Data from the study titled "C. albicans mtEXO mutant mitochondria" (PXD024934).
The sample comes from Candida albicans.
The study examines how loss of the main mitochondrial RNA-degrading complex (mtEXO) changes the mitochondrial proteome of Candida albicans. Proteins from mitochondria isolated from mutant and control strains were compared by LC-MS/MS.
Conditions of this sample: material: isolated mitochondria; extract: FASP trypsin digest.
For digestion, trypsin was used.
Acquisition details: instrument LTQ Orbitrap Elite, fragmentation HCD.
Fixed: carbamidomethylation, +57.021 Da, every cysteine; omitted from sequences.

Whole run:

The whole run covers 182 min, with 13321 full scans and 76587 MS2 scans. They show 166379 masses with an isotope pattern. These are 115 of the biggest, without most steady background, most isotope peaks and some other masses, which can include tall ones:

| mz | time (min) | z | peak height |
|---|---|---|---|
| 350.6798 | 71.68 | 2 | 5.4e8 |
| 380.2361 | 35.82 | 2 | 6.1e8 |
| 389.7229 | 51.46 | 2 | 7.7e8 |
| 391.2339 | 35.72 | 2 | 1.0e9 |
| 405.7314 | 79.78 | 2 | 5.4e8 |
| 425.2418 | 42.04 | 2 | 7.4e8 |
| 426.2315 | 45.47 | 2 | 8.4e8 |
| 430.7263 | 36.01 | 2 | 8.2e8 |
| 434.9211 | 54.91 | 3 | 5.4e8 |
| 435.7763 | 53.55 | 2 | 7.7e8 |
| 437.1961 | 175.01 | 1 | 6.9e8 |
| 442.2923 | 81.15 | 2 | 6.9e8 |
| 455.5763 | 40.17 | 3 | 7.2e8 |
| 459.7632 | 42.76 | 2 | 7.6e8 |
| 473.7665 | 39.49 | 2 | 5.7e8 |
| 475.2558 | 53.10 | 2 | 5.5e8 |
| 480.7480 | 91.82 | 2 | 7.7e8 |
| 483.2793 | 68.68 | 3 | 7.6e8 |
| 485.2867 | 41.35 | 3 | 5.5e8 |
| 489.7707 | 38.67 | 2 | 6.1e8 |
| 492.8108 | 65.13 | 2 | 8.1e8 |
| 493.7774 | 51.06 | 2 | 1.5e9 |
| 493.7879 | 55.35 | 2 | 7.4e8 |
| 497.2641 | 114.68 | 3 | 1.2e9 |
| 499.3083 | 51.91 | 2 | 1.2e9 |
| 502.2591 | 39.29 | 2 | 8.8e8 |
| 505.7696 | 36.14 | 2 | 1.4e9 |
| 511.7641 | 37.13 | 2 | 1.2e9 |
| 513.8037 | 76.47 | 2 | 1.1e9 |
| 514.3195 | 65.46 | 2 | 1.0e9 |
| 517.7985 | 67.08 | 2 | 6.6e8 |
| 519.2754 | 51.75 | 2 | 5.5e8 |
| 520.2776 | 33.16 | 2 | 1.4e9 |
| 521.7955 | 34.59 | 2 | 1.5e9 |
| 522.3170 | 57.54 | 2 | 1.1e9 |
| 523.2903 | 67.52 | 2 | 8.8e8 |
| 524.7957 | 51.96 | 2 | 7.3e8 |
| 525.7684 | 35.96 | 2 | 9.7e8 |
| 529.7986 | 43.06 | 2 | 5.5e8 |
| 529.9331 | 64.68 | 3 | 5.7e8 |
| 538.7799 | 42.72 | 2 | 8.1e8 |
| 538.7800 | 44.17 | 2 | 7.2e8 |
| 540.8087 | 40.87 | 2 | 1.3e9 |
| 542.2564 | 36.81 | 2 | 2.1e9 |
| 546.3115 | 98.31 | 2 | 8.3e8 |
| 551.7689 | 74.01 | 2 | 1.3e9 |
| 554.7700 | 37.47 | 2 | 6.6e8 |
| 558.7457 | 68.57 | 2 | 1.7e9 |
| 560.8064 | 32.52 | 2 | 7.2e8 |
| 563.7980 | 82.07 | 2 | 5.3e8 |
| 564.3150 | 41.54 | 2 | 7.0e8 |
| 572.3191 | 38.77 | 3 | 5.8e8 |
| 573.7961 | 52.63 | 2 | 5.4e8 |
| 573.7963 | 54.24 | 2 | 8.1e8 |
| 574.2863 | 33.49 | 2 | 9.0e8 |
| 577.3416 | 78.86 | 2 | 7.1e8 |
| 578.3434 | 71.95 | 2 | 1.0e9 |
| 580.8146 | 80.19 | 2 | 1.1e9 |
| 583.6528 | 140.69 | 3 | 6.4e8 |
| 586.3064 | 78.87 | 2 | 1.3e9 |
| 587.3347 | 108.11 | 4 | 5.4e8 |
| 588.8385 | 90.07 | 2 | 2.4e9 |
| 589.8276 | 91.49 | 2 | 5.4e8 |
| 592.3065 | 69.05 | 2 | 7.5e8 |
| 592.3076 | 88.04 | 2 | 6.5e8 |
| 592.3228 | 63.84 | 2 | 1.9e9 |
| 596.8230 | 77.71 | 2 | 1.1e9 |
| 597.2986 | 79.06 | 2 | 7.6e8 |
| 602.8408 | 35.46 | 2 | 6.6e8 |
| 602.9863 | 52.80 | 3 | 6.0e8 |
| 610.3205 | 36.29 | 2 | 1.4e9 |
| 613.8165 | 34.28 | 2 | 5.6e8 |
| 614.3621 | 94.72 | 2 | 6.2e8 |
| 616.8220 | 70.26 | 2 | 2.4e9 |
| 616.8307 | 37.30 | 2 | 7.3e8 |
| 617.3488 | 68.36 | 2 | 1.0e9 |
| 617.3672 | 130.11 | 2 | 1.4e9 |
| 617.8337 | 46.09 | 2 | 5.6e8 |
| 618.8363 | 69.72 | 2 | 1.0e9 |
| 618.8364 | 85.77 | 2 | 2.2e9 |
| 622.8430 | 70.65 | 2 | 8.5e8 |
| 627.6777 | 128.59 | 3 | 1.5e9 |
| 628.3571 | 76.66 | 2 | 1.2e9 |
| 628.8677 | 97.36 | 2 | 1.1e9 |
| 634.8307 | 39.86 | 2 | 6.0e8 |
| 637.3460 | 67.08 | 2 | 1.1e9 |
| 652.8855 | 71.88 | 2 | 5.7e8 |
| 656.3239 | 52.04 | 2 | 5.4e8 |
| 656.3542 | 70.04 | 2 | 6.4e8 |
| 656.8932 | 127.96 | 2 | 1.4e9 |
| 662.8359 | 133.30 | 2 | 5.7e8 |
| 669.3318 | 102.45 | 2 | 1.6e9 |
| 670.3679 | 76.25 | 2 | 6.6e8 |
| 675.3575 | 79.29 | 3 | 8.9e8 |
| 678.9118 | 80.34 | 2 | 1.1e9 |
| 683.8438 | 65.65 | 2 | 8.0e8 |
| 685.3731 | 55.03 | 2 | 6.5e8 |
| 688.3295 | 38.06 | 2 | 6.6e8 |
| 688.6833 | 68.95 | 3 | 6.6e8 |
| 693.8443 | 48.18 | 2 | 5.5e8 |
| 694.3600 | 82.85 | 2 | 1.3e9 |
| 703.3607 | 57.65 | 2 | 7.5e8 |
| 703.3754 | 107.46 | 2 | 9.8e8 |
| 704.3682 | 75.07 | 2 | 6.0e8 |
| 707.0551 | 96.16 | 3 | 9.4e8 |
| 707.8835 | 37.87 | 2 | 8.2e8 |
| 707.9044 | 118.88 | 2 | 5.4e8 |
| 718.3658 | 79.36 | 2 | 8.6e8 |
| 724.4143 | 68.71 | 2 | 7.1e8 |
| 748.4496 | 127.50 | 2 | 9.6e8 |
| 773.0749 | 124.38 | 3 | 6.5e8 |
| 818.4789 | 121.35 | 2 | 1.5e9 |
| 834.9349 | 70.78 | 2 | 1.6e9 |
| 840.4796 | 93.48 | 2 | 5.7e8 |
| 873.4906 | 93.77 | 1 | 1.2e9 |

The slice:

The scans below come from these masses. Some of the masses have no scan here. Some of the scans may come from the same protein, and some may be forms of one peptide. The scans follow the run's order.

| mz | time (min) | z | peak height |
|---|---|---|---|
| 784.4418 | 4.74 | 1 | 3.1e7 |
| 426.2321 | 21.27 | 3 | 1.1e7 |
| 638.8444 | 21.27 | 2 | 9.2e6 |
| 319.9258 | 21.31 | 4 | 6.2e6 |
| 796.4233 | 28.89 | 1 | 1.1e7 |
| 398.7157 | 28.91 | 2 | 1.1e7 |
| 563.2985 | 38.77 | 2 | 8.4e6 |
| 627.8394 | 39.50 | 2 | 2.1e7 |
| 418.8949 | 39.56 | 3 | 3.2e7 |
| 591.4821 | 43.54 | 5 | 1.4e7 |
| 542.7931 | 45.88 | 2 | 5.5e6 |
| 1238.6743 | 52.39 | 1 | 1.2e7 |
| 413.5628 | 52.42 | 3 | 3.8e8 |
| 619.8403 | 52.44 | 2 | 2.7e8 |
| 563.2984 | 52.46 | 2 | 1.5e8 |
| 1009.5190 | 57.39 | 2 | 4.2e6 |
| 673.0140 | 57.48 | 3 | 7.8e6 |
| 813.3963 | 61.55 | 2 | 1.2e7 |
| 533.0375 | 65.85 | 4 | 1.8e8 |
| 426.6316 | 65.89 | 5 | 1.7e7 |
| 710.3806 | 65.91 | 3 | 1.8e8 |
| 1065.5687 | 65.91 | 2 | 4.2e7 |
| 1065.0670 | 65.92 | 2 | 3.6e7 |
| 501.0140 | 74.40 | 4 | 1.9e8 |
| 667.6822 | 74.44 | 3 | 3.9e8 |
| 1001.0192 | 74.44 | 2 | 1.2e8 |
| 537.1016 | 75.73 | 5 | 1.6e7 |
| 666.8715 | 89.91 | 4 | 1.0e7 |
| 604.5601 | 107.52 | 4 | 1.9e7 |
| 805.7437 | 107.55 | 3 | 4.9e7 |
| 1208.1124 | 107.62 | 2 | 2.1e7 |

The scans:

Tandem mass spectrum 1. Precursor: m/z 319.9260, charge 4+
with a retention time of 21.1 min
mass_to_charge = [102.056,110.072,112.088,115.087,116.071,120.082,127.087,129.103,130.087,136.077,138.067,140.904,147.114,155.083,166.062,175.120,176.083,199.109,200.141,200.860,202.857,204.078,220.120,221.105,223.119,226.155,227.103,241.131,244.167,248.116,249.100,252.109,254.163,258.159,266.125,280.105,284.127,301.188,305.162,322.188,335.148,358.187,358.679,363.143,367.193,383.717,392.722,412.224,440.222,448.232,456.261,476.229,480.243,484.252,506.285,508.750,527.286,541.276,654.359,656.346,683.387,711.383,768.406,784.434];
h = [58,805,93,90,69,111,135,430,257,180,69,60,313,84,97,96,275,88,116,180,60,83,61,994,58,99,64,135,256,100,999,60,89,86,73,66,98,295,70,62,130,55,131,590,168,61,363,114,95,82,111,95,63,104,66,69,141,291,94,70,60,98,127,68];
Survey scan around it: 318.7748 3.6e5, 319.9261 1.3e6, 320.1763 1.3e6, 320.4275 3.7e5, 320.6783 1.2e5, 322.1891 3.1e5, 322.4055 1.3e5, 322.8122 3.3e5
Peptide: QHNLTRPEGPK
Assignment confidence: 99%
Source protein: Succinate--CoA ligase [ADP-forming] subunit alpha, mitochondrial (LSC1, Q5A8X6)
Fragment annotation:
102.056	imm E
110.072	imm H
112.088	imm R-17
127.087	internal GP-28
129.103	y1-18
130.087	y1-17
147.114	y1
155.083	internal GP
199.109	internal PE-28
226.155	y2-18
227.103	internal PE
244.167	y2
248.116	b2-18
249.100	b2-17
252.109	internal HN
254.163	internal RP
258.159	internal TR
266.125	b2
284.127	internal PEG
301.188	y3
363.143	b3-17
367.193	b6-17^2
383.717	y7-18^2
392.722	y7^2
412.224	y4-18
476.229	b4-17
480.243	b8-17^2
484.252	internal TRPE
506.285	y9^2
508.750	b9-17^2
527.286	y5
683.387	y6
784.434	y7

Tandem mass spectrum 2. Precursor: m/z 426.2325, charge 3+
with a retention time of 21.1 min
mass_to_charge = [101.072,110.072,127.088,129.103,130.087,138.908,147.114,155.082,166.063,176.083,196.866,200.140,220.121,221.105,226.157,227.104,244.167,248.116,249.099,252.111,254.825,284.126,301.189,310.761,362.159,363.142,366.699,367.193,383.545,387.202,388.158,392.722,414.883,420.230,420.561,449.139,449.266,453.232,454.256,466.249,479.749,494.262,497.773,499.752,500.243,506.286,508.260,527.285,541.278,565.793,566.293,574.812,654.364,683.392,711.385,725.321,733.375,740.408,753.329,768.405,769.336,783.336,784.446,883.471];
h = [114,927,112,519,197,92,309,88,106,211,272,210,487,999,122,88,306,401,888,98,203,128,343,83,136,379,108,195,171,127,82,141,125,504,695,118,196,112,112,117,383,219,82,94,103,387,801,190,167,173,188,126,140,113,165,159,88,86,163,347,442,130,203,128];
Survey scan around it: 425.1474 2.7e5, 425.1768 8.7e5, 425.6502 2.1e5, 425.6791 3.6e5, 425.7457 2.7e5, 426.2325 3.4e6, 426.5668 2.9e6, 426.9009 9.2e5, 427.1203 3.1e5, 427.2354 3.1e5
Same neutral mass as scan 1, in a different charge state and at about the same time. Recurring here: that scan's y1, y2, y3, y5, y6, y7^2 and y9^2.
Peptide: QHNLTRPEGPK
Assignment confidence: 99%
Source protein: Succinate--CoA ligase [ADP-forming] subunit alpha, mitochondrial (LSC1, Q5A8X6)
Fragment annotation:
101.072	a1
110.072	imm H
127.088	internal GP-28
129.103	y1-18
130.087	y1-17
147.114	y1
155.082	internal GP
226.157	y2-18
227.104	internal PE
244.167	y2
248.116	b2-18
249.099	b2-17
252.111	internal HN
284.126	internal PEG
301.189	y3
362.159	b3-18
363.142	b3-17
366.699	b6-18^2
367.193	b6-17^2
383.545	y10^3
392.722	y7^2
420.230	precursor-18^3
420.561	precursor-17^3
449.266	y8^2
479.749	b8-18^2
497.773	y9-17^2
506.286	y9^2
508.260	b9-18^2
527.285	y5
565.793	b10^2
566.293	b10^2+i
574.812	y10^2
683.392	y6
733.375	b6-17

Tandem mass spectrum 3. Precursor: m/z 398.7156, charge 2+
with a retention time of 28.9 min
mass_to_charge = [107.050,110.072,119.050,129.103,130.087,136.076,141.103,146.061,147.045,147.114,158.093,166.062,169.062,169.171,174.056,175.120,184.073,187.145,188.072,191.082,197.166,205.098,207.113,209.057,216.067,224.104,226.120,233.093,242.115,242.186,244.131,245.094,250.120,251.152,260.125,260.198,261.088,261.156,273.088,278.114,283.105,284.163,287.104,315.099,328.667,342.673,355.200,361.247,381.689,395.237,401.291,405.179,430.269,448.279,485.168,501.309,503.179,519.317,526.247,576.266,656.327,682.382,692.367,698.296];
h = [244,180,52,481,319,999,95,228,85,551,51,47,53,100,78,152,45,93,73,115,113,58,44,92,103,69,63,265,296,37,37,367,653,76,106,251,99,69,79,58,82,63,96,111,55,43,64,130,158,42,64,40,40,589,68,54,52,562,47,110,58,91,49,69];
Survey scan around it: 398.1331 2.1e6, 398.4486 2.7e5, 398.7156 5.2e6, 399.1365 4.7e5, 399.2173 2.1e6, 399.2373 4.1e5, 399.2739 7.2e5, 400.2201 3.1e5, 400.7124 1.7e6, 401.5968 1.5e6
Peptide: NYASTIK
Assignment confidence: 99%
Source protein: Succinate--CoA ligase [ADP-forming] subunit alpha, mitochondrial (LSC1, Q5A8X6)
Fragment annotation:
129.103	y1-18
130.087	y1-17
136.076	imm Y
147.114	y1
242.115	internal AST-18
242.186	y2-18
250.120	a2
260.125	internal AST
260.198	y2
261.088	b2-17
278.114	b2
361.247	y3
430.269	y4-18
448.279	y4
501.309	y5-18
519.317	y5
682.382	y6

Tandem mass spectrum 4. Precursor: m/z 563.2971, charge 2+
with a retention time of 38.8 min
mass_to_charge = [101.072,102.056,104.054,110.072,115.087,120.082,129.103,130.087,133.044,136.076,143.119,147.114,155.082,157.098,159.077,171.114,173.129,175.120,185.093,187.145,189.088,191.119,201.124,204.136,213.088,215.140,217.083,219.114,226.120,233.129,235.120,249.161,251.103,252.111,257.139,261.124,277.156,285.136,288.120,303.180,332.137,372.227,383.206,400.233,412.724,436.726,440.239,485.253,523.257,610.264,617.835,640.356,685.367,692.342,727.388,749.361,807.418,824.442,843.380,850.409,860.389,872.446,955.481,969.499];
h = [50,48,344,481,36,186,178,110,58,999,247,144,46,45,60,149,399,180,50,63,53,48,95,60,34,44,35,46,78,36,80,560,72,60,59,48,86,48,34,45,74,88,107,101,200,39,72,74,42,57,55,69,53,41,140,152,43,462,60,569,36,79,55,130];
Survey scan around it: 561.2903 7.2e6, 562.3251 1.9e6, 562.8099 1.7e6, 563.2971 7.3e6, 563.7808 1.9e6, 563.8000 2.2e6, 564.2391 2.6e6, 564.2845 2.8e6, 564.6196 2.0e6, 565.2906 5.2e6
Peptide: GIMPSSIHQR
Assignment confidence: 99%
Source protein: Succinate--CoA ligase [ADP-forming] subunit alpha, mitochondrial (LSC1, Q5A8X6)
Fragment annotation:
101.072	imm Q
104.054	imm M
110.072	imm H
143.119	a2
171.114	b2
175.120	y1
303.180	y2
412.724	y7^2
440.239	y3
640.356	y5
727.388	y6
807.418	y7-17
824.442	y7
955.481	y8

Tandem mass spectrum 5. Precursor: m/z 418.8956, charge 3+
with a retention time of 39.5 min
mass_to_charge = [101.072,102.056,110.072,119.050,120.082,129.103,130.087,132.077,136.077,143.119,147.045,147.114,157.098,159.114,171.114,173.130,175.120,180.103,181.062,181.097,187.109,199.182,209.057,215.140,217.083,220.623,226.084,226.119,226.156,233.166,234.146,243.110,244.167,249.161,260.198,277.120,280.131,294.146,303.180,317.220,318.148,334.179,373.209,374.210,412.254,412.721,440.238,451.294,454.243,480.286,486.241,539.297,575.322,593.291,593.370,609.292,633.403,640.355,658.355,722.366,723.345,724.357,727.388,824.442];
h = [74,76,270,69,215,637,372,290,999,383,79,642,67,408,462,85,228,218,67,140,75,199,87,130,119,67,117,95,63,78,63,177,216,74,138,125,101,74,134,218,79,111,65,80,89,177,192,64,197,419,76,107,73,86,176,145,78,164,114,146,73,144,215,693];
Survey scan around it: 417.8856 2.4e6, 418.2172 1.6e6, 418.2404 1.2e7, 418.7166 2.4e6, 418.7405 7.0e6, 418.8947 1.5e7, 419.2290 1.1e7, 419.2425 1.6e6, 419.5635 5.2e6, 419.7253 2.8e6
Compared with scan 4, this peptide measures about 129.09 Da heavier. Shared peaks include scan 4's y1, y2, y3, y5, y6, y7 and y7^2.
Peptide: IGIM[+15.9949]PSSIHQR
Assignment confidence: 99%
Source protein: Succinate--CoA ligase [ADP-forming] subunit alpha, mitochondrial (LSC1, Q5A8X6)
Fragment annotation:
101.072	imm Q
110.072	imm H
143.119	a2
171.114	b2
175.120	y1
220.623	y3^2
303.180	y2
318.148	internal GIM[+15.9949]
412.721	y7^2
440.238	y3
454.243	y8-64^2
486.241	y8^2
640.355	y5
727.388	y6
824.442	y7

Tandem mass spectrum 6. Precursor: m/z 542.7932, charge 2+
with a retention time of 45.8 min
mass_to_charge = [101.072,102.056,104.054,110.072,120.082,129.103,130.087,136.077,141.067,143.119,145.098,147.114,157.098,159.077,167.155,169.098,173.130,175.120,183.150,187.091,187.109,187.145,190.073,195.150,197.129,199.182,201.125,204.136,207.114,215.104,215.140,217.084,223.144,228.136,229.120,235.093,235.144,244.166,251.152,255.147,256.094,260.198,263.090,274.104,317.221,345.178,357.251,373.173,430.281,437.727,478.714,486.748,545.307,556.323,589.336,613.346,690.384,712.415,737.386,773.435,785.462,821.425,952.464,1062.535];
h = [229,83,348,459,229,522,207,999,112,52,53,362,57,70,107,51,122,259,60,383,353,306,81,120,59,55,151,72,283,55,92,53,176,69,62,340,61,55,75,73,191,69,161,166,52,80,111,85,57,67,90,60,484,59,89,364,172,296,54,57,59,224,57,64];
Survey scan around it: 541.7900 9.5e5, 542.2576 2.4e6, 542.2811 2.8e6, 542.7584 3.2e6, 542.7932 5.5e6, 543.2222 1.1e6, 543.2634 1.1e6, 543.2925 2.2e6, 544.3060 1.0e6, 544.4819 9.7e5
Peptide: GTDVVGGINPR
Assignment confidence: 99%
Source protein: Succinate--CoA ligase [ADP-forming] subunit alpha, mitochondrial (LSC1, Q5A8X6)
Fragment annotation:
141.067	b2-18
159.077	b2
175.120	y1
255.147	y2-17
256.094	b3-18
274.104	b3
345.178	a4
373.173	b4
556.323	y5
613.346	y6
712.415	y7

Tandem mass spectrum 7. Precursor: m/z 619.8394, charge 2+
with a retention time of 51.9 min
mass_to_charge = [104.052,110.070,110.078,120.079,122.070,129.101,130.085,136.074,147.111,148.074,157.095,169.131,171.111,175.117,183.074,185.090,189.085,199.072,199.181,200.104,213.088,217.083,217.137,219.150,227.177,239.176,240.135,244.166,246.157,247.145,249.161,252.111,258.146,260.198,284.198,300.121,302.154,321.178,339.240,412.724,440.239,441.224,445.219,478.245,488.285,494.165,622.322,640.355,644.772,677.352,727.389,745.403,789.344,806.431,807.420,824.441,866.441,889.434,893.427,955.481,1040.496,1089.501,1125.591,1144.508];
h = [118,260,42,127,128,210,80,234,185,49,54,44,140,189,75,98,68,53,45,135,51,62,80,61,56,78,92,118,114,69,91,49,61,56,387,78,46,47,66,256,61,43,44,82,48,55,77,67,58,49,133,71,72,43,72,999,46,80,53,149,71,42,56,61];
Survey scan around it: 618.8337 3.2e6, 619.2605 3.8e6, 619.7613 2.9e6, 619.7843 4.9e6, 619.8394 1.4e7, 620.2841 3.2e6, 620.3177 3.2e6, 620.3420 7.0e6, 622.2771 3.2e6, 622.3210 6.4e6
Compared with scan 5, this peptide measures about 16.00 Da lighter. The peaks in common include scan 5's b2, y1, y3, y5, y6, y7 and y7^2. Moved by the same mass, divided by the ion's charge: that scan's y8^2 to 478.245.
Peptide: IGIMPSSIHQR
Assignment confidence: 99%
Source protein: Succinate--CoA ligase [ADP-forming] subunit alpha, mitochondrial (LSC1, Q5A8X6)
Fragment annotation:
104.052	imm M
110.070	imm H
171.111	b2
175.117	y1
284.198	b3
302.154	internal GIM
412.724	y7^2
440.239	y3
478.245	y8^2
640.355	y5
727.389	y6
806.431	y7-18
807.420	y7-17
824.441	y7
955.481	y8
1125.591	y10

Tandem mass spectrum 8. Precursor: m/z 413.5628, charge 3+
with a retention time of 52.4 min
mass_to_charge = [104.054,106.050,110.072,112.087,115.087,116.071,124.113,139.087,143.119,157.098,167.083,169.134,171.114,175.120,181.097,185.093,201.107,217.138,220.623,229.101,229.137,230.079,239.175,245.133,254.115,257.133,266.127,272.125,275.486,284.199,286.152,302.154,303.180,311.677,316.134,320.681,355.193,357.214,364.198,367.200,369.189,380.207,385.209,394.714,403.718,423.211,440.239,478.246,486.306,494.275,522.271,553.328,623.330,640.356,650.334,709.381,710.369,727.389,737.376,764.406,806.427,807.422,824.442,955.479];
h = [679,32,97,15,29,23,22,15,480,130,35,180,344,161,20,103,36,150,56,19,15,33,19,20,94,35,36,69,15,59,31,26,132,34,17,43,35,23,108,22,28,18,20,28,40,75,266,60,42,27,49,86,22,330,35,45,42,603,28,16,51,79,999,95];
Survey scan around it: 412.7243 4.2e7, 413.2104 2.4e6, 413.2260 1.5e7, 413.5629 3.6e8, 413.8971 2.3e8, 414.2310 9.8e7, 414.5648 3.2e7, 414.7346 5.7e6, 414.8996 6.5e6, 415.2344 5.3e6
The same neutral mass as scan 7, at another charge and at about the same time. Recurring here: that scan's b3, y1, y3, y5, y6, y7, y8 and y8^2.
Peptide: IGIMPSSIHQR
Assignment confidence: 99%
Source protein: Succinate--CoA ligase [ADP-forming] subunit alpha, mitochondrial (LSC1, Q5A8X6)
Fragment annotation:
104.054	imm M
110.072	imm H
112.087	imm R-17
143.119	a2
157.098	internal PS-28
167.083	internal PS-18
171.114	b2
175.120	y1
185.093	internal PS
201.107	internal MP-28
217.138	internal IM-28
220.623	y3^2
229.101	internal MP
245.133	internal IM
254.115	internal PSS-18
266.127	internal HQ
272.125	internal PSS
284.199	b3
286.152	y2-17
302.154	internal GIM
303.180	y2
311.677	y5-18^2
316.134	internal MPS
320.681	y5^2
355.193	y6-18^2
364.198	y6^2
385.209	internal PSSI
403.718	y7-18^2
423.211	y3-17
440.239	y3
478.246	y8^2
522.271	internal PSSIH
553.328	y4
623.330	y5-17
640.356	y5
650.334	internal PSSIHQ
709.381	y6-18
727.389	y6
806.427	y7-18
807.422	y7-17
824.442	y7
955.479	y8

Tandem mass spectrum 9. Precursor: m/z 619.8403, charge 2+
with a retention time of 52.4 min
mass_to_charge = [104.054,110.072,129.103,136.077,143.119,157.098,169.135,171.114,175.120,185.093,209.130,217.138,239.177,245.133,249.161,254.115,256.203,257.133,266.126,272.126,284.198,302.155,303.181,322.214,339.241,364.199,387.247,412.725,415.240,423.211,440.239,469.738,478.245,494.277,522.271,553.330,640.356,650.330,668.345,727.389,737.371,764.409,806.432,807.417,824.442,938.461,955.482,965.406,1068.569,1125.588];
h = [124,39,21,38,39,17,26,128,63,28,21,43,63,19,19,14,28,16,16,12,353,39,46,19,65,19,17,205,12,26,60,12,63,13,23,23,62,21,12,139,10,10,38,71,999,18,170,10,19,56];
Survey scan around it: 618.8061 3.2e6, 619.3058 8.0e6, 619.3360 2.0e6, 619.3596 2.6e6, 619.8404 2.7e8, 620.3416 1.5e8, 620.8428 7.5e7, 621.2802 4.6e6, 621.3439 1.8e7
The same neutral mass as scan 8, in a different charge state and at about the same time. The peaks in common include scan 8's y3, y4, y5, y6, y6^2, y7, y8 and y8^2.
Peptide: IGIMPSSIHQR
Assignment confidence: 99%
Source protein: Succinate--CoA ligase [ADP-forming] subunit alpha, mitochondrial (LSC1, Q5A8X6)
Fragment annotation:
104.054	imm M
110.072	imm H
143.119	a2
157.098	internal PS-28
171.114	b2
175.120	y1
185.093	internal PS
217.138	internal IM-28
245.133	internal IM
254.115	internal PSS-18
256.203	a3
266.126	internal HQ
272.126	internal PSS
284.198	b3
302.155	internal GIM
303.181	y2
364.199	y6^2
387.247	a4
412.725	y7^2
415.240	b4
423.211	y3-17
440.239	y3
478.245	y8^2
522.271	internal PSSIH
553.330	y4
640.356	y5
650.330	internal PSSIHQ
668.345	b7-18
727.389	y6
806.432	y7-18
807.417	y7-17
824.442	y7
938.461	y8-17
955.482	y8
1068.569	y9
1125.588	y10

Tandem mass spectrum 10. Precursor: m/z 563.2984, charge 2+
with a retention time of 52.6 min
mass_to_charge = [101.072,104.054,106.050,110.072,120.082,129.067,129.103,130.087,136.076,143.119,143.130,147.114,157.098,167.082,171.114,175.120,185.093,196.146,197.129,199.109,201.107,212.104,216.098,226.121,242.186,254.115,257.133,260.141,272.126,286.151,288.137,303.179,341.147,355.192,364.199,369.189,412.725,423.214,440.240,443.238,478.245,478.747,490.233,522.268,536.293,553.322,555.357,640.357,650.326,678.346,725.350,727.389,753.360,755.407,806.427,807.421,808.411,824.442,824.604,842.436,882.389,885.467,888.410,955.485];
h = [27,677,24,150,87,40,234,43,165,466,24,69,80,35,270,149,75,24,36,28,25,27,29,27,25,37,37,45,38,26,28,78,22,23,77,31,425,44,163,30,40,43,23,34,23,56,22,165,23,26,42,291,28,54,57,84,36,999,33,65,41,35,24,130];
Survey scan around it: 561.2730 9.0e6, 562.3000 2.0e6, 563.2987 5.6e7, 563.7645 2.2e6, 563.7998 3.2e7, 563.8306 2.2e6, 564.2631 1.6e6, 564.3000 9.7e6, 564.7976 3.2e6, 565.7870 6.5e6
The same precursor as scan 4, but 14 min later. Shared peaks include that scan's y1, y2, y3, y5, y6, y7, y7^2 and y8.
Peptide: GIMPSSIHQR
Assignment confidence: 99%
Source protein: Succinate--CoA ligase [ADP-forming] subunit alpha, mitochondrial (LSC1, Q5A8X6)
Fragment annotation:
101.072	imm Q
104.054	imm M
110.072	imm H
143.119	a2
157.098	internal PS-28
167.082	internal PS-18
171.114	b2
175.120	y1
185.093	internal PS
254.115	internal PSS-18
272.126	internal PSS
286.151	y2-17
303.179	y2
355.192	y6-18^2
364.199	y6^2
412.725	y7^2
423.214	y3-17
440.240	y3
478.245	y8^2
478.747	y8^2+i
522.268	internal PSSIH
536.293	y4-17
553.322	y4
640.357	y5
650.326	internal PSSIHQ
727.389	y6
806.427	y7-18
807.421	y7-17
824.442	y7
955.485	y8

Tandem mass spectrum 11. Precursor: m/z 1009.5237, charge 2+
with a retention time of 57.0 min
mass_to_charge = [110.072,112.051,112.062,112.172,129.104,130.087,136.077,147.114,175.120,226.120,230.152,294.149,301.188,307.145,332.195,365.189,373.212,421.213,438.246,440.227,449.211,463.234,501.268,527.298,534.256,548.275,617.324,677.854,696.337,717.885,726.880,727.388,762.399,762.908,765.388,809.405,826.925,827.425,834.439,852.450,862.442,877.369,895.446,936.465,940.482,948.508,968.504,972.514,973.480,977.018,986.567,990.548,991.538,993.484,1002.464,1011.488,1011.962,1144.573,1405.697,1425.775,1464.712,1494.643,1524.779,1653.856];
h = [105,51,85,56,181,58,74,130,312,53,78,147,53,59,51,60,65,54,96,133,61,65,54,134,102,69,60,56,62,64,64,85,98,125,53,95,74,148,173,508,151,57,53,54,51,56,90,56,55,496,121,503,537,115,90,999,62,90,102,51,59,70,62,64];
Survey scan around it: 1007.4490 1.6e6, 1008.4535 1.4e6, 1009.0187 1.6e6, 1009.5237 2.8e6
Peptide: AGTTHLDRPVFGTVAEAM[+15.9949]K isolated at M+1
Assignment confidence: 80%
Next best: none of these, probability 20%
Source protein: Succinate--CoA ligase [ADP-forming] subunit alpha, mitochondrial (LSC1, Q5A8X6), if the peptide is right
Fragment annotation:
110.072	imm H
129.104	y1-18
130.087	y1-17
147.114	y1
230.152	y2-64
294.149	y2
301.188	y3-64
365.189	y3
501.268	y5-64
696.337	b7
717.885	b14-18^2
726.880	b14^2
727.388	b14^2+i
762.399	b15^2
765.388	y7
826.925	b16^2
827.425	b16^2+i
862.442	b17^2
936.465	y17-17^2
973.480	y18^2
977.018	precursor-64^2

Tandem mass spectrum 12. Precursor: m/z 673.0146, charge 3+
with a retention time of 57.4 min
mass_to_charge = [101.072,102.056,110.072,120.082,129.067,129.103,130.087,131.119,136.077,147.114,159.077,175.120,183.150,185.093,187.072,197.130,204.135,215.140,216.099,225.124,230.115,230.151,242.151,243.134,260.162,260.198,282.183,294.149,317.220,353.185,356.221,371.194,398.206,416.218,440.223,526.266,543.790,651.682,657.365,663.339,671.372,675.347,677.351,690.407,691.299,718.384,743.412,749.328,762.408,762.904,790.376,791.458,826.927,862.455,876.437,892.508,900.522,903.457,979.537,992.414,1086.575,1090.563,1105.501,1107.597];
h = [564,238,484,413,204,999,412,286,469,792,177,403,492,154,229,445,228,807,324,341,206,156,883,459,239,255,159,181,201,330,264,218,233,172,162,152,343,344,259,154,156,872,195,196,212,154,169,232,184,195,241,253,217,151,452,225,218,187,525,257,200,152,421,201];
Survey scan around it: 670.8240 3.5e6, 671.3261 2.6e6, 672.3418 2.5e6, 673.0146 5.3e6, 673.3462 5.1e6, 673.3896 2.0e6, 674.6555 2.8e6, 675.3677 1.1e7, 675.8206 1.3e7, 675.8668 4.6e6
Peptide: AGTTHLDRPVFGTVAEAM[+15.9949]K
Assignment confidence: 90%
Source protein: Succinate--CoA ligase [ADP-forming] subunit alpha, mitochondrial (LSC1, Q5A8X6)
Fragment annotation:
101.072	a2
102.056	imm E
110.072	imm H
120.082	imm F
129.067	b2
129.103	y1-18
130.087	y1-17
147.114	y1
230.115	b3
230.151	y2-64
294.149	y2
371.194	internal VAEA
526.266	y10-17^2
651.682	precursor-64^3
677.351	b13^2
718.384	b14-17^2
762.408	b15^2
762.904	b15^2+i
826.927	b16^2
862.455	b17^2

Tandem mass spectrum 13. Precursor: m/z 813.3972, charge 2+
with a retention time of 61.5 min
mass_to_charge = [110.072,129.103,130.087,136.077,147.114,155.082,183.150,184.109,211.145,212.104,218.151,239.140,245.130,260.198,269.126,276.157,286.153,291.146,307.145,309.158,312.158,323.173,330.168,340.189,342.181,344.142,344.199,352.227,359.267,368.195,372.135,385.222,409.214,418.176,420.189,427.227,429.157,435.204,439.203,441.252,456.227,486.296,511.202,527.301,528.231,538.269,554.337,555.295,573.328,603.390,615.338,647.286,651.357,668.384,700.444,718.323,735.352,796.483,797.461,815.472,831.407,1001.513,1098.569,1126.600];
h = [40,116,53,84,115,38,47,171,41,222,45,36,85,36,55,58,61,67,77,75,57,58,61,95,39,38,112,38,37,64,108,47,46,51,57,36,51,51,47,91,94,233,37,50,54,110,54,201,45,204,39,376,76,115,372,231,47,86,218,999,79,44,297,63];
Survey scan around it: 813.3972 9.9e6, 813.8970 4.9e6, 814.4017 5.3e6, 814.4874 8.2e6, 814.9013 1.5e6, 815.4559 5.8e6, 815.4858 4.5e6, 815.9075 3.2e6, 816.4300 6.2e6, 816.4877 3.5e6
Peptide: VGPNCPGLIAPDQCK
Assignment confidence: 99%
Source protein: Succinate--CoA ligase [ADP-forming] subunit alpha, mitochondrial (LSC1, Q5A8X6)
Fragment annotation:
129.103	a2
130.087	y1-17
147.114	y1
269.126	internal GPN
307.145	y2
368.195	b4
372.135	internal PNC
418.176	y3-17
429.157	internal GPNC
435.204	y3
511.202	b5-17
528.231	b5
647.286	y5
718.323	y6
735.352	y13^2
831.407	y7
1001.513	y9
1098.569	y10

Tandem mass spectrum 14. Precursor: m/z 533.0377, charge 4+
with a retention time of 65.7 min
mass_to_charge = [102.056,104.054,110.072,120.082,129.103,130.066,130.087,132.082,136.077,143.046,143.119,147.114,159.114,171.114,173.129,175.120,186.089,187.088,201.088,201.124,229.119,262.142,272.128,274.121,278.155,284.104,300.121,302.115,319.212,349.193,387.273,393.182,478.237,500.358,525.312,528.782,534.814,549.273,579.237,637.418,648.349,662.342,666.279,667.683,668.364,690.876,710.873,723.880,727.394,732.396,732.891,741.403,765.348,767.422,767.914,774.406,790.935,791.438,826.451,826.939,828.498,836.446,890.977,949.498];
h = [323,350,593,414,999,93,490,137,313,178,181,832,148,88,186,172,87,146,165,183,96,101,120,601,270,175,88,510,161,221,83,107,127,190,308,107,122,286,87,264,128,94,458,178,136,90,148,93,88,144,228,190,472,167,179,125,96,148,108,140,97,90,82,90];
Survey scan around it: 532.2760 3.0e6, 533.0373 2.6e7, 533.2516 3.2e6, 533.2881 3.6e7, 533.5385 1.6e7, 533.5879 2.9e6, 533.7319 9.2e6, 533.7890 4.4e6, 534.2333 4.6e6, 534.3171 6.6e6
Peptide: KAGTTHLDRPVFGTVAEAMK
Assignment confidence: 99%
Source protein: Succinate--CoA ligase [ADP-forming] subunit alpha, mitochondrial (LSC1, Q5A8X6)
Fragment annotation:
102.056	imm E
104.054	imm M
110.072	imm H
120.082	imm F
129.103	y1-18
130.087	y1-17
147.114	y1
272.128	internal AEA
278.155	y2
349.193	y3
478.237	y4
528.782	precursor-17^4
549.273	y5
648.349	y6
667.683	y19^3
690.876	b13^2
710.873	y13^2
732.396	b14-18^2
732.891	b14-17^2
741.403	b14^2
767.422	y14^2
790.935	b15^2
791.438	b15^2+i
826.451	b16^2
826.939	y15-18^2
890.977	b17^2

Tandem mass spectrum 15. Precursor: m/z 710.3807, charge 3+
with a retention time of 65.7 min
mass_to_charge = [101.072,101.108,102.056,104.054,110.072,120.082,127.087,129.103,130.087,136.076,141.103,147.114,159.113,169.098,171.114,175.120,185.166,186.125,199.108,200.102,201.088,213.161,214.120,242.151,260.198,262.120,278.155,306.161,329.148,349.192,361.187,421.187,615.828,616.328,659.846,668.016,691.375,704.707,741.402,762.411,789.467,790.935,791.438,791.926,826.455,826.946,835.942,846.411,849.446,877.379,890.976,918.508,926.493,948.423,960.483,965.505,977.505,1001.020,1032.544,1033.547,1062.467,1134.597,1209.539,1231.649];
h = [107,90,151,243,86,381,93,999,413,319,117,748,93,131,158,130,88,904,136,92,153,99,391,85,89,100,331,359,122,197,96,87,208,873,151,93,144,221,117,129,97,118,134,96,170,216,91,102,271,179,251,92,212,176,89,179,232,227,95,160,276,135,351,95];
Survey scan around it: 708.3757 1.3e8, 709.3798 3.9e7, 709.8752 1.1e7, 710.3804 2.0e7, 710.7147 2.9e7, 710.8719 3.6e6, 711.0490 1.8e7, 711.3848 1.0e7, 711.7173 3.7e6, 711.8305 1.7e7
Same neutral mass as scan 14, in a different charge state and at about the same time. Shared peaks include that scan's b14^2, b15^2, b16^2, b17^2, y1, y2 and y3.
Peptide: KAGTTHLDRPVFGTVAEAMK
Assignment confidence: 90%
Source protein: Succinate--CoA ligase [ADP-forming] subunit alpha, mitochondrial (LSC1, Q5A8X6)
Fragment annotation:
101.108	a1
102.056	imm E
104.054	imm M
110.072	imm H
120.082	imm F
129.103	y1-18
130.087	y1-17
147.114	y1
278.155	y2
349.192	y3
704.707	precursor-17^3
741.402	b14^2
790.935	b15^2
791.438	b15^2+i
826.455	b16^2
835.942	y15^2
890.976	b17^2
926.493	b18^2
965.505	y18^2
1001.020	y19^2
Probably co-isolated: AGAELQSATSAAVSR [z=2] - y1 175.120, b3 200.102, b4 329.148, y7 691.375, y8 762.411, y9 849.446, y10 977.505

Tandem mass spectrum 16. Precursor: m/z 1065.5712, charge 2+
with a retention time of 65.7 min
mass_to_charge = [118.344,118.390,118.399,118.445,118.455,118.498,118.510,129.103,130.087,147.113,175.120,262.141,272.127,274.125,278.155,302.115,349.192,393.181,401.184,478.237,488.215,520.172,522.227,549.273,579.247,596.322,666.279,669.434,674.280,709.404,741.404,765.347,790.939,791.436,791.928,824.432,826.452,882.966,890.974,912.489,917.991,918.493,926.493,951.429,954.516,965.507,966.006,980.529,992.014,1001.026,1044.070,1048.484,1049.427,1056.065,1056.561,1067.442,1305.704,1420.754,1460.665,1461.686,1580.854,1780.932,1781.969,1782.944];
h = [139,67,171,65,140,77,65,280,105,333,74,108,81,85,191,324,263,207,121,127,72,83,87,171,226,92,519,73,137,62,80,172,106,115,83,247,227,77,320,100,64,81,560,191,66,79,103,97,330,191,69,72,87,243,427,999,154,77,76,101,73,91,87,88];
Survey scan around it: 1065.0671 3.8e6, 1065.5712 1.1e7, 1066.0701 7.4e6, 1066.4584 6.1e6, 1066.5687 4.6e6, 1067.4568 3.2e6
Peptide: KAGTTHLDRPVFGTVAEAMK isolated at M+1
Assignment confidence: 99%
Source protein: Succinate--CoA ligase [ADP-forming] subunit alpha, mitochondrial (LSC1, Q5A8X6)
Fragment annotation:
129.103	y1-18
130.087	y1-17
147.113	y1
272.127	internal AEA
278.155	y2
349.192	y3
478.237	y4
549.273	y5
596.322	b6
709.404	b7
741.404	b14^2
790.939	b15^2
791.436	b15^2+i
824.432	b8
826.452	b16^2
890.974	b17^2
917.991	b18-17^2
918.493	b18-17^2+i
926.493	b18^2
965.507	y18^2
966.006	y18^2+i
980.529	b9
992.014	b19^2
1001.026	y19^2
1056.065	precursor-18^2
1056.561	precursor-17^2
1305.704	y12
1580.854	b15
1780.932	b17

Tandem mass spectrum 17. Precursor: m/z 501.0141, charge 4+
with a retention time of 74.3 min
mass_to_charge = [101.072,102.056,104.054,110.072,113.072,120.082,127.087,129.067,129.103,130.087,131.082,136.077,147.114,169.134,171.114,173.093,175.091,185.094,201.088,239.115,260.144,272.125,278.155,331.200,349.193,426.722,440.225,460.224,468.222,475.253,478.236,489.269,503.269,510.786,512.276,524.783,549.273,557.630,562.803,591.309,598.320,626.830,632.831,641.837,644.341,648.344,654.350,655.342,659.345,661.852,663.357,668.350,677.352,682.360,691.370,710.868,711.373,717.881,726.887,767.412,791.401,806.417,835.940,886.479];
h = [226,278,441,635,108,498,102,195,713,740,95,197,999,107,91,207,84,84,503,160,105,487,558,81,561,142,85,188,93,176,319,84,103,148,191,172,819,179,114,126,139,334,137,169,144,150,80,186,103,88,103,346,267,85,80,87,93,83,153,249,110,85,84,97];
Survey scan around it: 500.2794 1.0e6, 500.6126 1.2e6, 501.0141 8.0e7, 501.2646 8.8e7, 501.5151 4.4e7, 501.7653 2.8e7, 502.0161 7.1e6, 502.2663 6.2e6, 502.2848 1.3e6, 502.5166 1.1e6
Compared with scan 12, this peptide measures about 15.99 Da lighter. The peaks in common include scan 12's b2, b13^2 and y1. Moved by the same mass: scan 12's y2 to 278.155.
Peptide: AGTTHLDRPVFGTVAEAMK
Assignment confidence: 99%
Source protein: Succinate--CoA ligase [ADP-forming] subunit alpha, mitochondrial (LSC1, Q5A8X6)
Fragment annotation:
101.072	a2
102.056	imm E
104.054	imm M
110.072	imm H
120.082	imm F
129.067	b2
129.103	y1-18
130.087	y1-17
147.114	y1
171.114	internal VA
173.093	internal AE-28
201.088	internal AE
239.115	internal TH
260.144	y2-18
272.125	internal AEA
278.155	y2
349.193	y3
426.722	b8^2
440.225	a5
460.224	y4-18
468.222	b5
475.253	b9^2
478.236	y4
524.783	b10^2
549.273	y5
557.630	y15^3
591.309	y16^3
598.320	b11^2
626.830	b12^2
648.344	y6
668.350	b13-18^2
677.352	b13^2
710.868	y13^2
711.373	y13^2+i
717.881	b14-18^2
726.887	b14^2
767.412	y14^2
806.417	y8
835.940	y15^2

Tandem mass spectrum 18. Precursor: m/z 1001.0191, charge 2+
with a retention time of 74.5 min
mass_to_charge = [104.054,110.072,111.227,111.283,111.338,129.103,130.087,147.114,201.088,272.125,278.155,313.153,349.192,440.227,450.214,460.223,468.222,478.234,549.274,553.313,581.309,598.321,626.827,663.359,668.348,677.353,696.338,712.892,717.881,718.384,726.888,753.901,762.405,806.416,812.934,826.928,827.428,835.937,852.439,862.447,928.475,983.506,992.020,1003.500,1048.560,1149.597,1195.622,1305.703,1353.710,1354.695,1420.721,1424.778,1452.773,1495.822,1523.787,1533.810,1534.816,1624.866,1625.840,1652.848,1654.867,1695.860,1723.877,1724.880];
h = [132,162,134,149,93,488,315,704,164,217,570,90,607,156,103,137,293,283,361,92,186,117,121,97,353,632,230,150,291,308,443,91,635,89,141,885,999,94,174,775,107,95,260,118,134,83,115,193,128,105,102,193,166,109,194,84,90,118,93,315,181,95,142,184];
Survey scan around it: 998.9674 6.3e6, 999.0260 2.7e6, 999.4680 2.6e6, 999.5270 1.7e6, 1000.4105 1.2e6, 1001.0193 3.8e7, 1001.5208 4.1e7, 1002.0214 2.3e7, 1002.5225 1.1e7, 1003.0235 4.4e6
The same neutral mass as scan 17, at another charge and at about the same time. Shared peaks include that scan's b14^2, y1, y2, y3, y4, y5, y8 and y15^2.
Peptide: AGTTHLDRPVFGTVAEAMK
Assignment confidence: 99%
Source protein: Succinate--CoA ligase [ADP-forming] subunit alpha, mitochondrial (LSC1, Q5A8X6)
Fragment annotation:
104.054	imm M
110.072	imm H
129.103	y1-18
130.087	y1-17
147.114	y1
201.088	internal AE
272.125	internal AEA
278.155	y2
313.153	b4-18
349.192	y3
440.227	a5
450.214	b5-18
460.223	y4-18
468.222	b5
478.234	y4
549.274	y5
553.313	a6
581.309	b6
598.321	b11^2
626.827	b12^2
668.348	b13-18^2
677.353	b13^2
696.338	b7
717.881	b14-18^2
718.384	b14-17^2
726.888	b14^2
753.901	b15-17^2
762.405	b15^2
806.416	y8
826.928	b16^2
827.428	y15-17^2
835.937	y15^2
852.439	b8
862.447	b17^2
928.475	y17-17^2
992.020	precursor-18^2
1048.560	b10
1149.597	y11
1195.622	b11
1305.703	y12
1353.710	b13
1420.721	y13
1424.778	a14
1452.773	b14
1523.787	b15
1533.810	y14
1534.816	y14+i
1652.848	b16
1723.877	b17
1724.880	b17+i

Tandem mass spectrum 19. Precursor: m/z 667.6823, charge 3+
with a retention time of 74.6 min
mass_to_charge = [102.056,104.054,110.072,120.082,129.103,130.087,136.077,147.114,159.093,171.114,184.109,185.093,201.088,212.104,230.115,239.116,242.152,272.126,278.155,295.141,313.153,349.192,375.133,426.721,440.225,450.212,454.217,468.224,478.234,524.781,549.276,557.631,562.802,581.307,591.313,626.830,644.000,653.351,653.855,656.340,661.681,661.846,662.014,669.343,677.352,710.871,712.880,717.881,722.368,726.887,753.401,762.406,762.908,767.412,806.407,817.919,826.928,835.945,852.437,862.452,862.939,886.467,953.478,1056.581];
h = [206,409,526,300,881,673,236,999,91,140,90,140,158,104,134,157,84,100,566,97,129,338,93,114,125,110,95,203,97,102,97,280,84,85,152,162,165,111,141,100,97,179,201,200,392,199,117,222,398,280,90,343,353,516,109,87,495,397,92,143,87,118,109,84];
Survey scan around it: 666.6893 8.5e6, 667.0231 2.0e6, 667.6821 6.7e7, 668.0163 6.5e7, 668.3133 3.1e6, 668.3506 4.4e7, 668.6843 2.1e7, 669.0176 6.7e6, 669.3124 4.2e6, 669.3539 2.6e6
The same neutral mass as scan 18, in a different charge state and at about the same time. Shared peaks include that scan's b17^2, y1, y2, y3, y4, y5, y8 and y15^2.
Peptide: AGTTHLDRPVFGTVAEAMK
Assignment confidence: 99%
Source protein: Succinate--CoA ligase [ADP-forming] subunit alpha, mitochondrial (LSC1, Q5A8X6)
Fragment annotation:
102.056	imm E
104.054	imm M
110.072	imm H
120.082	imm F
129.103	y1-18
130.087	y1-17
147.114	y1
171.114	internal VA
201.088	internal AE
212.104	b3-18
230.115	b3
239.116	internal TH
272.126	internal AEA
278.155	y2
313.153	b4-18
349.192	y3
426.721	b8^2
440.225	a5
450.212	b5-18
468.224	b5
478.234	y4
524.781	b10^2
549.276	y5
581.307	b6
591.313	y16^3
626.830	b12^2
644.000	y18^3
653.351	y12^2
653.855	y12^2+i
661.681	precursor-18^3
662.014	precursor-18^3+i
677.352	b13^2
710.871	y13^2
717.881	b14-18^2
726.887	b14^2
753.401	b15-18^2
762.406	b15^2
762.908	b15^2+i
767.412	y14^2
806.407	y8
817.919	b16-18^2
826.928	b16^2
835.945	y15^2
852.437	b8
862.452	b17^2
886.467	y16^2
953.478	y9

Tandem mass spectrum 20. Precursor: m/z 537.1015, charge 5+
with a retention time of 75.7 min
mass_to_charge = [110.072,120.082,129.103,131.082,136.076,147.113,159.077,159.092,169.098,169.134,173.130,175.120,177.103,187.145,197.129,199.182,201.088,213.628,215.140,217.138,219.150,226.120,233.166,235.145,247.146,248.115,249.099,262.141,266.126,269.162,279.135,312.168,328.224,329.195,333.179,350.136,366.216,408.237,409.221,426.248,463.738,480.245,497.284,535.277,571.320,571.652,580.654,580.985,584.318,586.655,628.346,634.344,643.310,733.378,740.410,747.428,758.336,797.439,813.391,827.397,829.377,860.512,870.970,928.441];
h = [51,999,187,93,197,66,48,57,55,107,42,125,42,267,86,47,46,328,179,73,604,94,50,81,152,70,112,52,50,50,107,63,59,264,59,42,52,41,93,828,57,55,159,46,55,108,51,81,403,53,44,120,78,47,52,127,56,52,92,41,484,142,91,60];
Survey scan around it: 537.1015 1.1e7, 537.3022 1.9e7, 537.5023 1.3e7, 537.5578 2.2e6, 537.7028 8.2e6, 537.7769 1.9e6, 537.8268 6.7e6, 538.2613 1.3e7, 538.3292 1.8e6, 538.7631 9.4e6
Peptide: QHNLTRPEGPKPVVGFIAGVSAPPGR
Assignment confidence: 90%
Source protein: Succinate--CoA ligase [ADP-forming] subunit alpha, mitochondrial (LSC1, Q5A8X6)
Fragment annotation:
110.072	imm H
120.082	imm F
131.082	internal SA-28
159.077	internal SA
169.098	internal AP
169.134	internal PV-28
175.120	y1
197.129	internal PV
213.628	y4^2
248.115	b2-18
249.099	b2-17
266.126	b2
312.168	y3-17
329.195	y3
408.237	y4-18
409.221	y4-17
426.248	y4
480.245	b8-17^2
497.284	y5
584.318	y6
586.655	b16^3
733.378	b6-17
740.410	y8
797.439	b15-17^2
870.970	b16-17^2
Probably co-isolated: TLLIVVSSDK [z=2] - y1 147.113, b2 215.140, y2 262.141, b3 328.224, y5 535.277, y6 634.344, y7 747.428, y8 860.512

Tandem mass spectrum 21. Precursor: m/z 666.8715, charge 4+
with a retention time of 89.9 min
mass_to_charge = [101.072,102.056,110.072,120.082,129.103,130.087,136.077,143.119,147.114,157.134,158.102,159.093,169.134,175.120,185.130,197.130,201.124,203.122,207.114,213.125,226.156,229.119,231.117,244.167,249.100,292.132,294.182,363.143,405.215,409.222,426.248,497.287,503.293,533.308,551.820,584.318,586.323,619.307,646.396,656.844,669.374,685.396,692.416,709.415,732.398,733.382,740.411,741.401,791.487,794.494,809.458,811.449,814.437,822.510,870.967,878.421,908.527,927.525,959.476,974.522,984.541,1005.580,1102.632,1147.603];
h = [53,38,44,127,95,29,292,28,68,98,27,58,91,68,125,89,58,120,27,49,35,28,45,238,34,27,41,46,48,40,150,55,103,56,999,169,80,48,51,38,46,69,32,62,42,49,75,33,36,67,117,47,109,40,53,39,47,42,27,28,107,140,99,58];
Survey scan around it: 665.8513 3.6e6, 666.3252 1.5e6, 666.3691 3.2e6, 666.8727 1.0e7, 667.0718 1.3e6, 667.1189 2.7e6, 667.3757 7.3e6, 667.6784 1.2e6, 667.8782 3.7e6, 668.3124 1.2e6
Relative to scan 20, this peptide measures about 17.01 Da lighter. Recurring here: that scan's y1, y4, y5, y6 and y8.
Peptide: [-17.0265]-QHNLTRPEGPKPVVGFIAGVSAPPGR
Assignment confidence: 90%
Source protein: Succinate--CoA ligase [ADP-forming] subunit alpha, mitochondrial (LSC1, Q5A8X6)
Fragment annotation:
101.072	imm Q
102.056	imm E
110.072	imm H
120.082	imm F
175.120	y1
249.100	b2
363.143	b3
409.222	y4-17
426.248	y4
497.287	y5
584.318	y6
733.382	b6
740.411	y8
811.449	y9
870.967	b16^2
959.476	b8
Probably co-isolated: IAYGIEVGDGIPK [z=2] - y1 147.114, b2 185.130, y2 244.167, b4 405.215, y6 586.323, y7 685.396, y8 814.437, y9 927.525, y10 984.541, y11 1147.603

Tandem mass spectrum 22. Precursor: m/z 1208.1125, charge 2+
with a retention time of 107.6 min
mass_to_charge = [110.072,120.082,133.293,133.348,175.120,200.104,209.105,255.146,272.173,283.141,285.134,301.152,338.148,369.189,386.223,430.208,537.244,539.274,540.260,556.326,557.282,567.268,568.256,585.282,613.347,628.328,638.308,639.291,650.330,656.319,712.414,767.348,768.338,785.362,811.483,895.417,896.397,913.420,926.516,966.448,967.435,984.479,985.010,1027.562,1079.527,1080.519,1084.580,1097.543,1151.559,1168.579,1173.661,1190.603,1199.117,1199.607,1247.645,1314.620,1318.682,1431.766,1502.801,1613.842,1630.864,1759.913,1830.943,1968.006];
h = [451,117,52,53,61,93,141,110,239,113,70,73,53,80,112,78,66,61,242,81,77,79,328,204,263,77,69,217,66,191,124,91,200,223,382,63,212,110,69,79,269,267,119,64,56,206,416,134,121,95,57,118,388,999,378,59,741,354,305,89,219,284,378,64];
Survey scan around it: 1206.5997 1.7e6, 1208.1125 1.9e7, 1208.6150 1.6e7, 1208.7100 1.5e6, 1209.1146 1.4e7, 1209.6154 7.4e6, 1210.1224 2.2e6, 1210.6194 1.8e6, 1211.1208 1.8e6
Compared with scan 6, the neutral mass is about 1330.64 Da heavier. Shared peaks include scan 6's y1, y5, y6 and y7.
Peptide: QATFHAEQAIAYGTDVVGGINPR
Assignment confidence: 99%
Source protein: Succinate--CoA ligase [ADP-forming] subunit alpha, mitochondrial (LSC1, Q5A8X6)
Fragment annotation:
110.072	imm H
120.082	imm F
175.120	y1
200.104	b2
209.105	internal HA
255.146	y2-17
272.173	y2
283.141	b3-18
285.134	internal FH
301.152	b3
338.148	internal HAE
369.189	y3-17
430.208	b4-18
556.326	y5
557.282	a5
567.268	b5-18
568.256	b5-17
585.282	b5
613.347	y6
628.328	a6
638.308	b6-18
639.291	b6-17
656.319	b6
712.414	y7
767.348	b7-18
768.338	b7-17
785.362	b7
811.483	y8
895.417	b8-18
896.397	b8-17
913.420	b8
926.516	y9
966.448	b9-18
967.435	b9-17
1027.562	y10
1079.527	b10-18
1080.519	b10-17
1084.580	y11
1097.543	b10
1151.559	b11-17
1168.579	b11
1199.117	precursor-18^2
1199.607	precursor-17^2
1247.645	y12
1314.620	b12-17
1318.682	y13
1431.766	y14
1502.801	y15
1613.842	y16-17
1630.864	y16
1759.913	y17
1830.943	y18
1968.006	y19

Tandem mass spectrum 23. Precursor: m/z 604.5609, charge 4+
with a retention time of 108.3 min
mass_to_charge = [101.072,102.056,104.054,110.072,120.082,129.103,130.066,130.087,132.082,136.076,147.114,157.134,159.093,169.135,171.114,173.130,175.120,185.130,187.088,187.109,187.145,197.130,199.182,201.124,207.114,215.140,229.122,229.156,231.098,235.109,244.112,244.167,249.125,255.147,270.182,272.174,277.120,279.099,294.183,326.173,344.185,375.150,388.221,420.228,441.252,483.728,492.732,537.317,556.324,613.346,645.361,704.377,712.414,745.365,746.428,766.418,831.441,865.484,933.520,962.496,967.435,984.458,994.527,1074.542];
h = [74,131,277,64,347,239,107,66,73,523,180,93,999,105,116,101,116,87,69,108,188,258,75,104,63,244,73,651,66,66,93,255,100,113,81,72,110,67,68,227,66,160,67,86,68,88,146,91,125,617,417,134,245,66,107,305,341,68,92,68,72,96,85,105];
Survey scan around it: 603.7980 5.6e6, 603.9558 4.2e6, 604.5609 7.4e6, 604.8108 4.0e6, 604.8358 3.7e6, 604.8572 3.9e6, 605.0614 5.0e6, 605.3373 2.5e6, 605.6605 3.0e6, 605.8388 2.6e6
Same neutral mass as scan 22, in a different charge state. Recurring here: scan 22's y1, y2, y5, y6 and y7.
Peptide: QATFHAEQAIAYGTDVVGGINPR
Assignment confidence: 90%
Source protein: Succinate--CoA ligase [ADP-forming] subunit alpha, mitochondrial (LSC1, Q5A8X6)
Fragment annotation:
101.072	a1
102.056	imm E
110.072	imm H
120.082	imm F
136.076	imm Y
175.120	y1
255.147	y2-17
272.174	y2
483.728	b9-18^2
492.732	b9^2
556.324	y5
613.346	y6
712.414	y7
745.365	b14^2
967.435	b9-17
984.458	b9
Probably co-isolated: LTEVPVEFFK [z=2] - y1 147.114, b2 215.140, y2 294.183, b3 344.185, y3 441.252, y6 766.418, y7 865.484, y8 994.527

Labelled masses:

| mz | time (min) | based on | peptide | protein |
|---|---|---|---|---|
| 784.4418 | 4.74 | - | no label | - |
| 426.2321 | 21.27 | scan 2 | QHNLTRPEGPK | LSC1 |
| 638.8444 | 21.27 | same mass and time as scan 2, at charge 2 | QHNLTRPEGPK | LSC1 |
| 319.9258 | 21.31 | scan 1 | QHNLTRPEGPK | LSC1 |
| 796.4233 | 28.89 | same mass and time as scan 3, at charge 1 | NYASTIK | LSC1 |
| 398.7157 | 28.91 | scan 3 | NYASTIK | LSC1 |
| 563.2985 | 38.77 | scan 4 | GIMPSSIHQR | LSC1 |
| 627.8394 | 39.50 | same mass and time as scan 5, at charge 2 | IGIM[+15.9949]PSSIHQR | LSC1 |
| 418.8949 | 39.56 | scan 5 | IGIM[+15.9949]PSSIHQR | LSC1 |
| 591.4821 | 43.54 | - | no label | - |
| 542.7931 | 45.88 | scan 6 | GTDVVGGINPR | LSC1 |
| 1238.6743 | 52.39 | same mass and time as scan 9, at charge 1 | IGIMPSSIHQR | LSC1 |
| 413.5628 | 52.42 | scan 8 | IGIMPSSIHQR | LSC1 |
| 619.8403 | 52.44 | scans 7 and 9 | IGIMPSSIHQR | LSC1 |
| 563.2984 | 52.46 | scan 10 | GIMPSSIHQR | LSC1 |
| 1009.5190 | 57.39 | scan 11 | AGTTHLDRPVFGTVAEAM[+15.9949]K isolated at M+1 (uncertain) | LSC1, if the peptide is right |
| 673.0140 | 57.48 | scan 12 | AGTTHLDRPVFGTVAEAM[+15.9949]K | LSC1 |
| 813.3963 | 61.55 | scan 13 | VGPNCPGLIAPDQCK | LSC1 |
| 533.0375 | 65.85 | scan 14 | KAGTTHLDRPVFGTVAEAMK | LSC1 |
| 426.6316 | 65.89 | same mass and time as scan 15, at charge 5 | KAGTTHLDRPVFGTVAEAMK | LSC1 |
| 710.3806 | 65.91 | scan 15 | KAGTTHLDRPVFGTVAEAMK | LSC1 |
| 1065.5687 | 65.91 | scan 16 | KAGTTHLDRPVFGTVAEAMK isolated at M+1 | LSC1 |
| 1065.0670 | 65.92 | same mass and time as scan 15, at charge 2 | KAGTTHLDRPVFGTVAEAMK | LSC1 |
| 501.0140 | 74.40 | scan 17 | AGTTHLDRPVFGTVAEAMK | LSC1 |
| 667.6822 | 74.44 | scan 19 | AGTTHLDRPVFGTVAEAMK | LSC1 |
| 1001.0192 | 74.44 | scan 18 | AGTTHLDRPVFGTVAEAMK | LSC1 |
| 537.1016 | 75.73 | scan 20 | QHNLTRPEGPKPVVGFIAGVSAPPGR | LSC1 |
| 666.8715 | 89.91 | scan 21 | [-17.0265]-QHNLTRPEGPKPVVGFIAGVSAPPGR | LSC1 |
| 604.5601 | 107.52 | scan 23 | QATFHAEQAIAYGTDVVGGINPR | LSC1 |
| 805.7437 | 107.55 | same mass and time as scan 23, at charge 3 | QATFHAEQAIAYGTDVVGGINPR | LSC1 |
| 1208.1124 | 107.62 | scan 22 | QATFHAEQAIAYGTDVVGGINPR | LSC1 |

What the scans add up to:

- Scans 1, 2, 3, 4, 5, 6, 7, 8, 9, 10, 12, 13, 14, 15, 16, 17, 18, 19, 20, 21, 22 and 23: 10 peptides of Succinate--CoA ligase [ADP-forming] subunit alpha, mitochondrial (LSC1, Q5A8X6). These scans cover residues 17-23, 42-84, 143-168 and 247-272 of its 323 residues. Scan 11 may belong here too.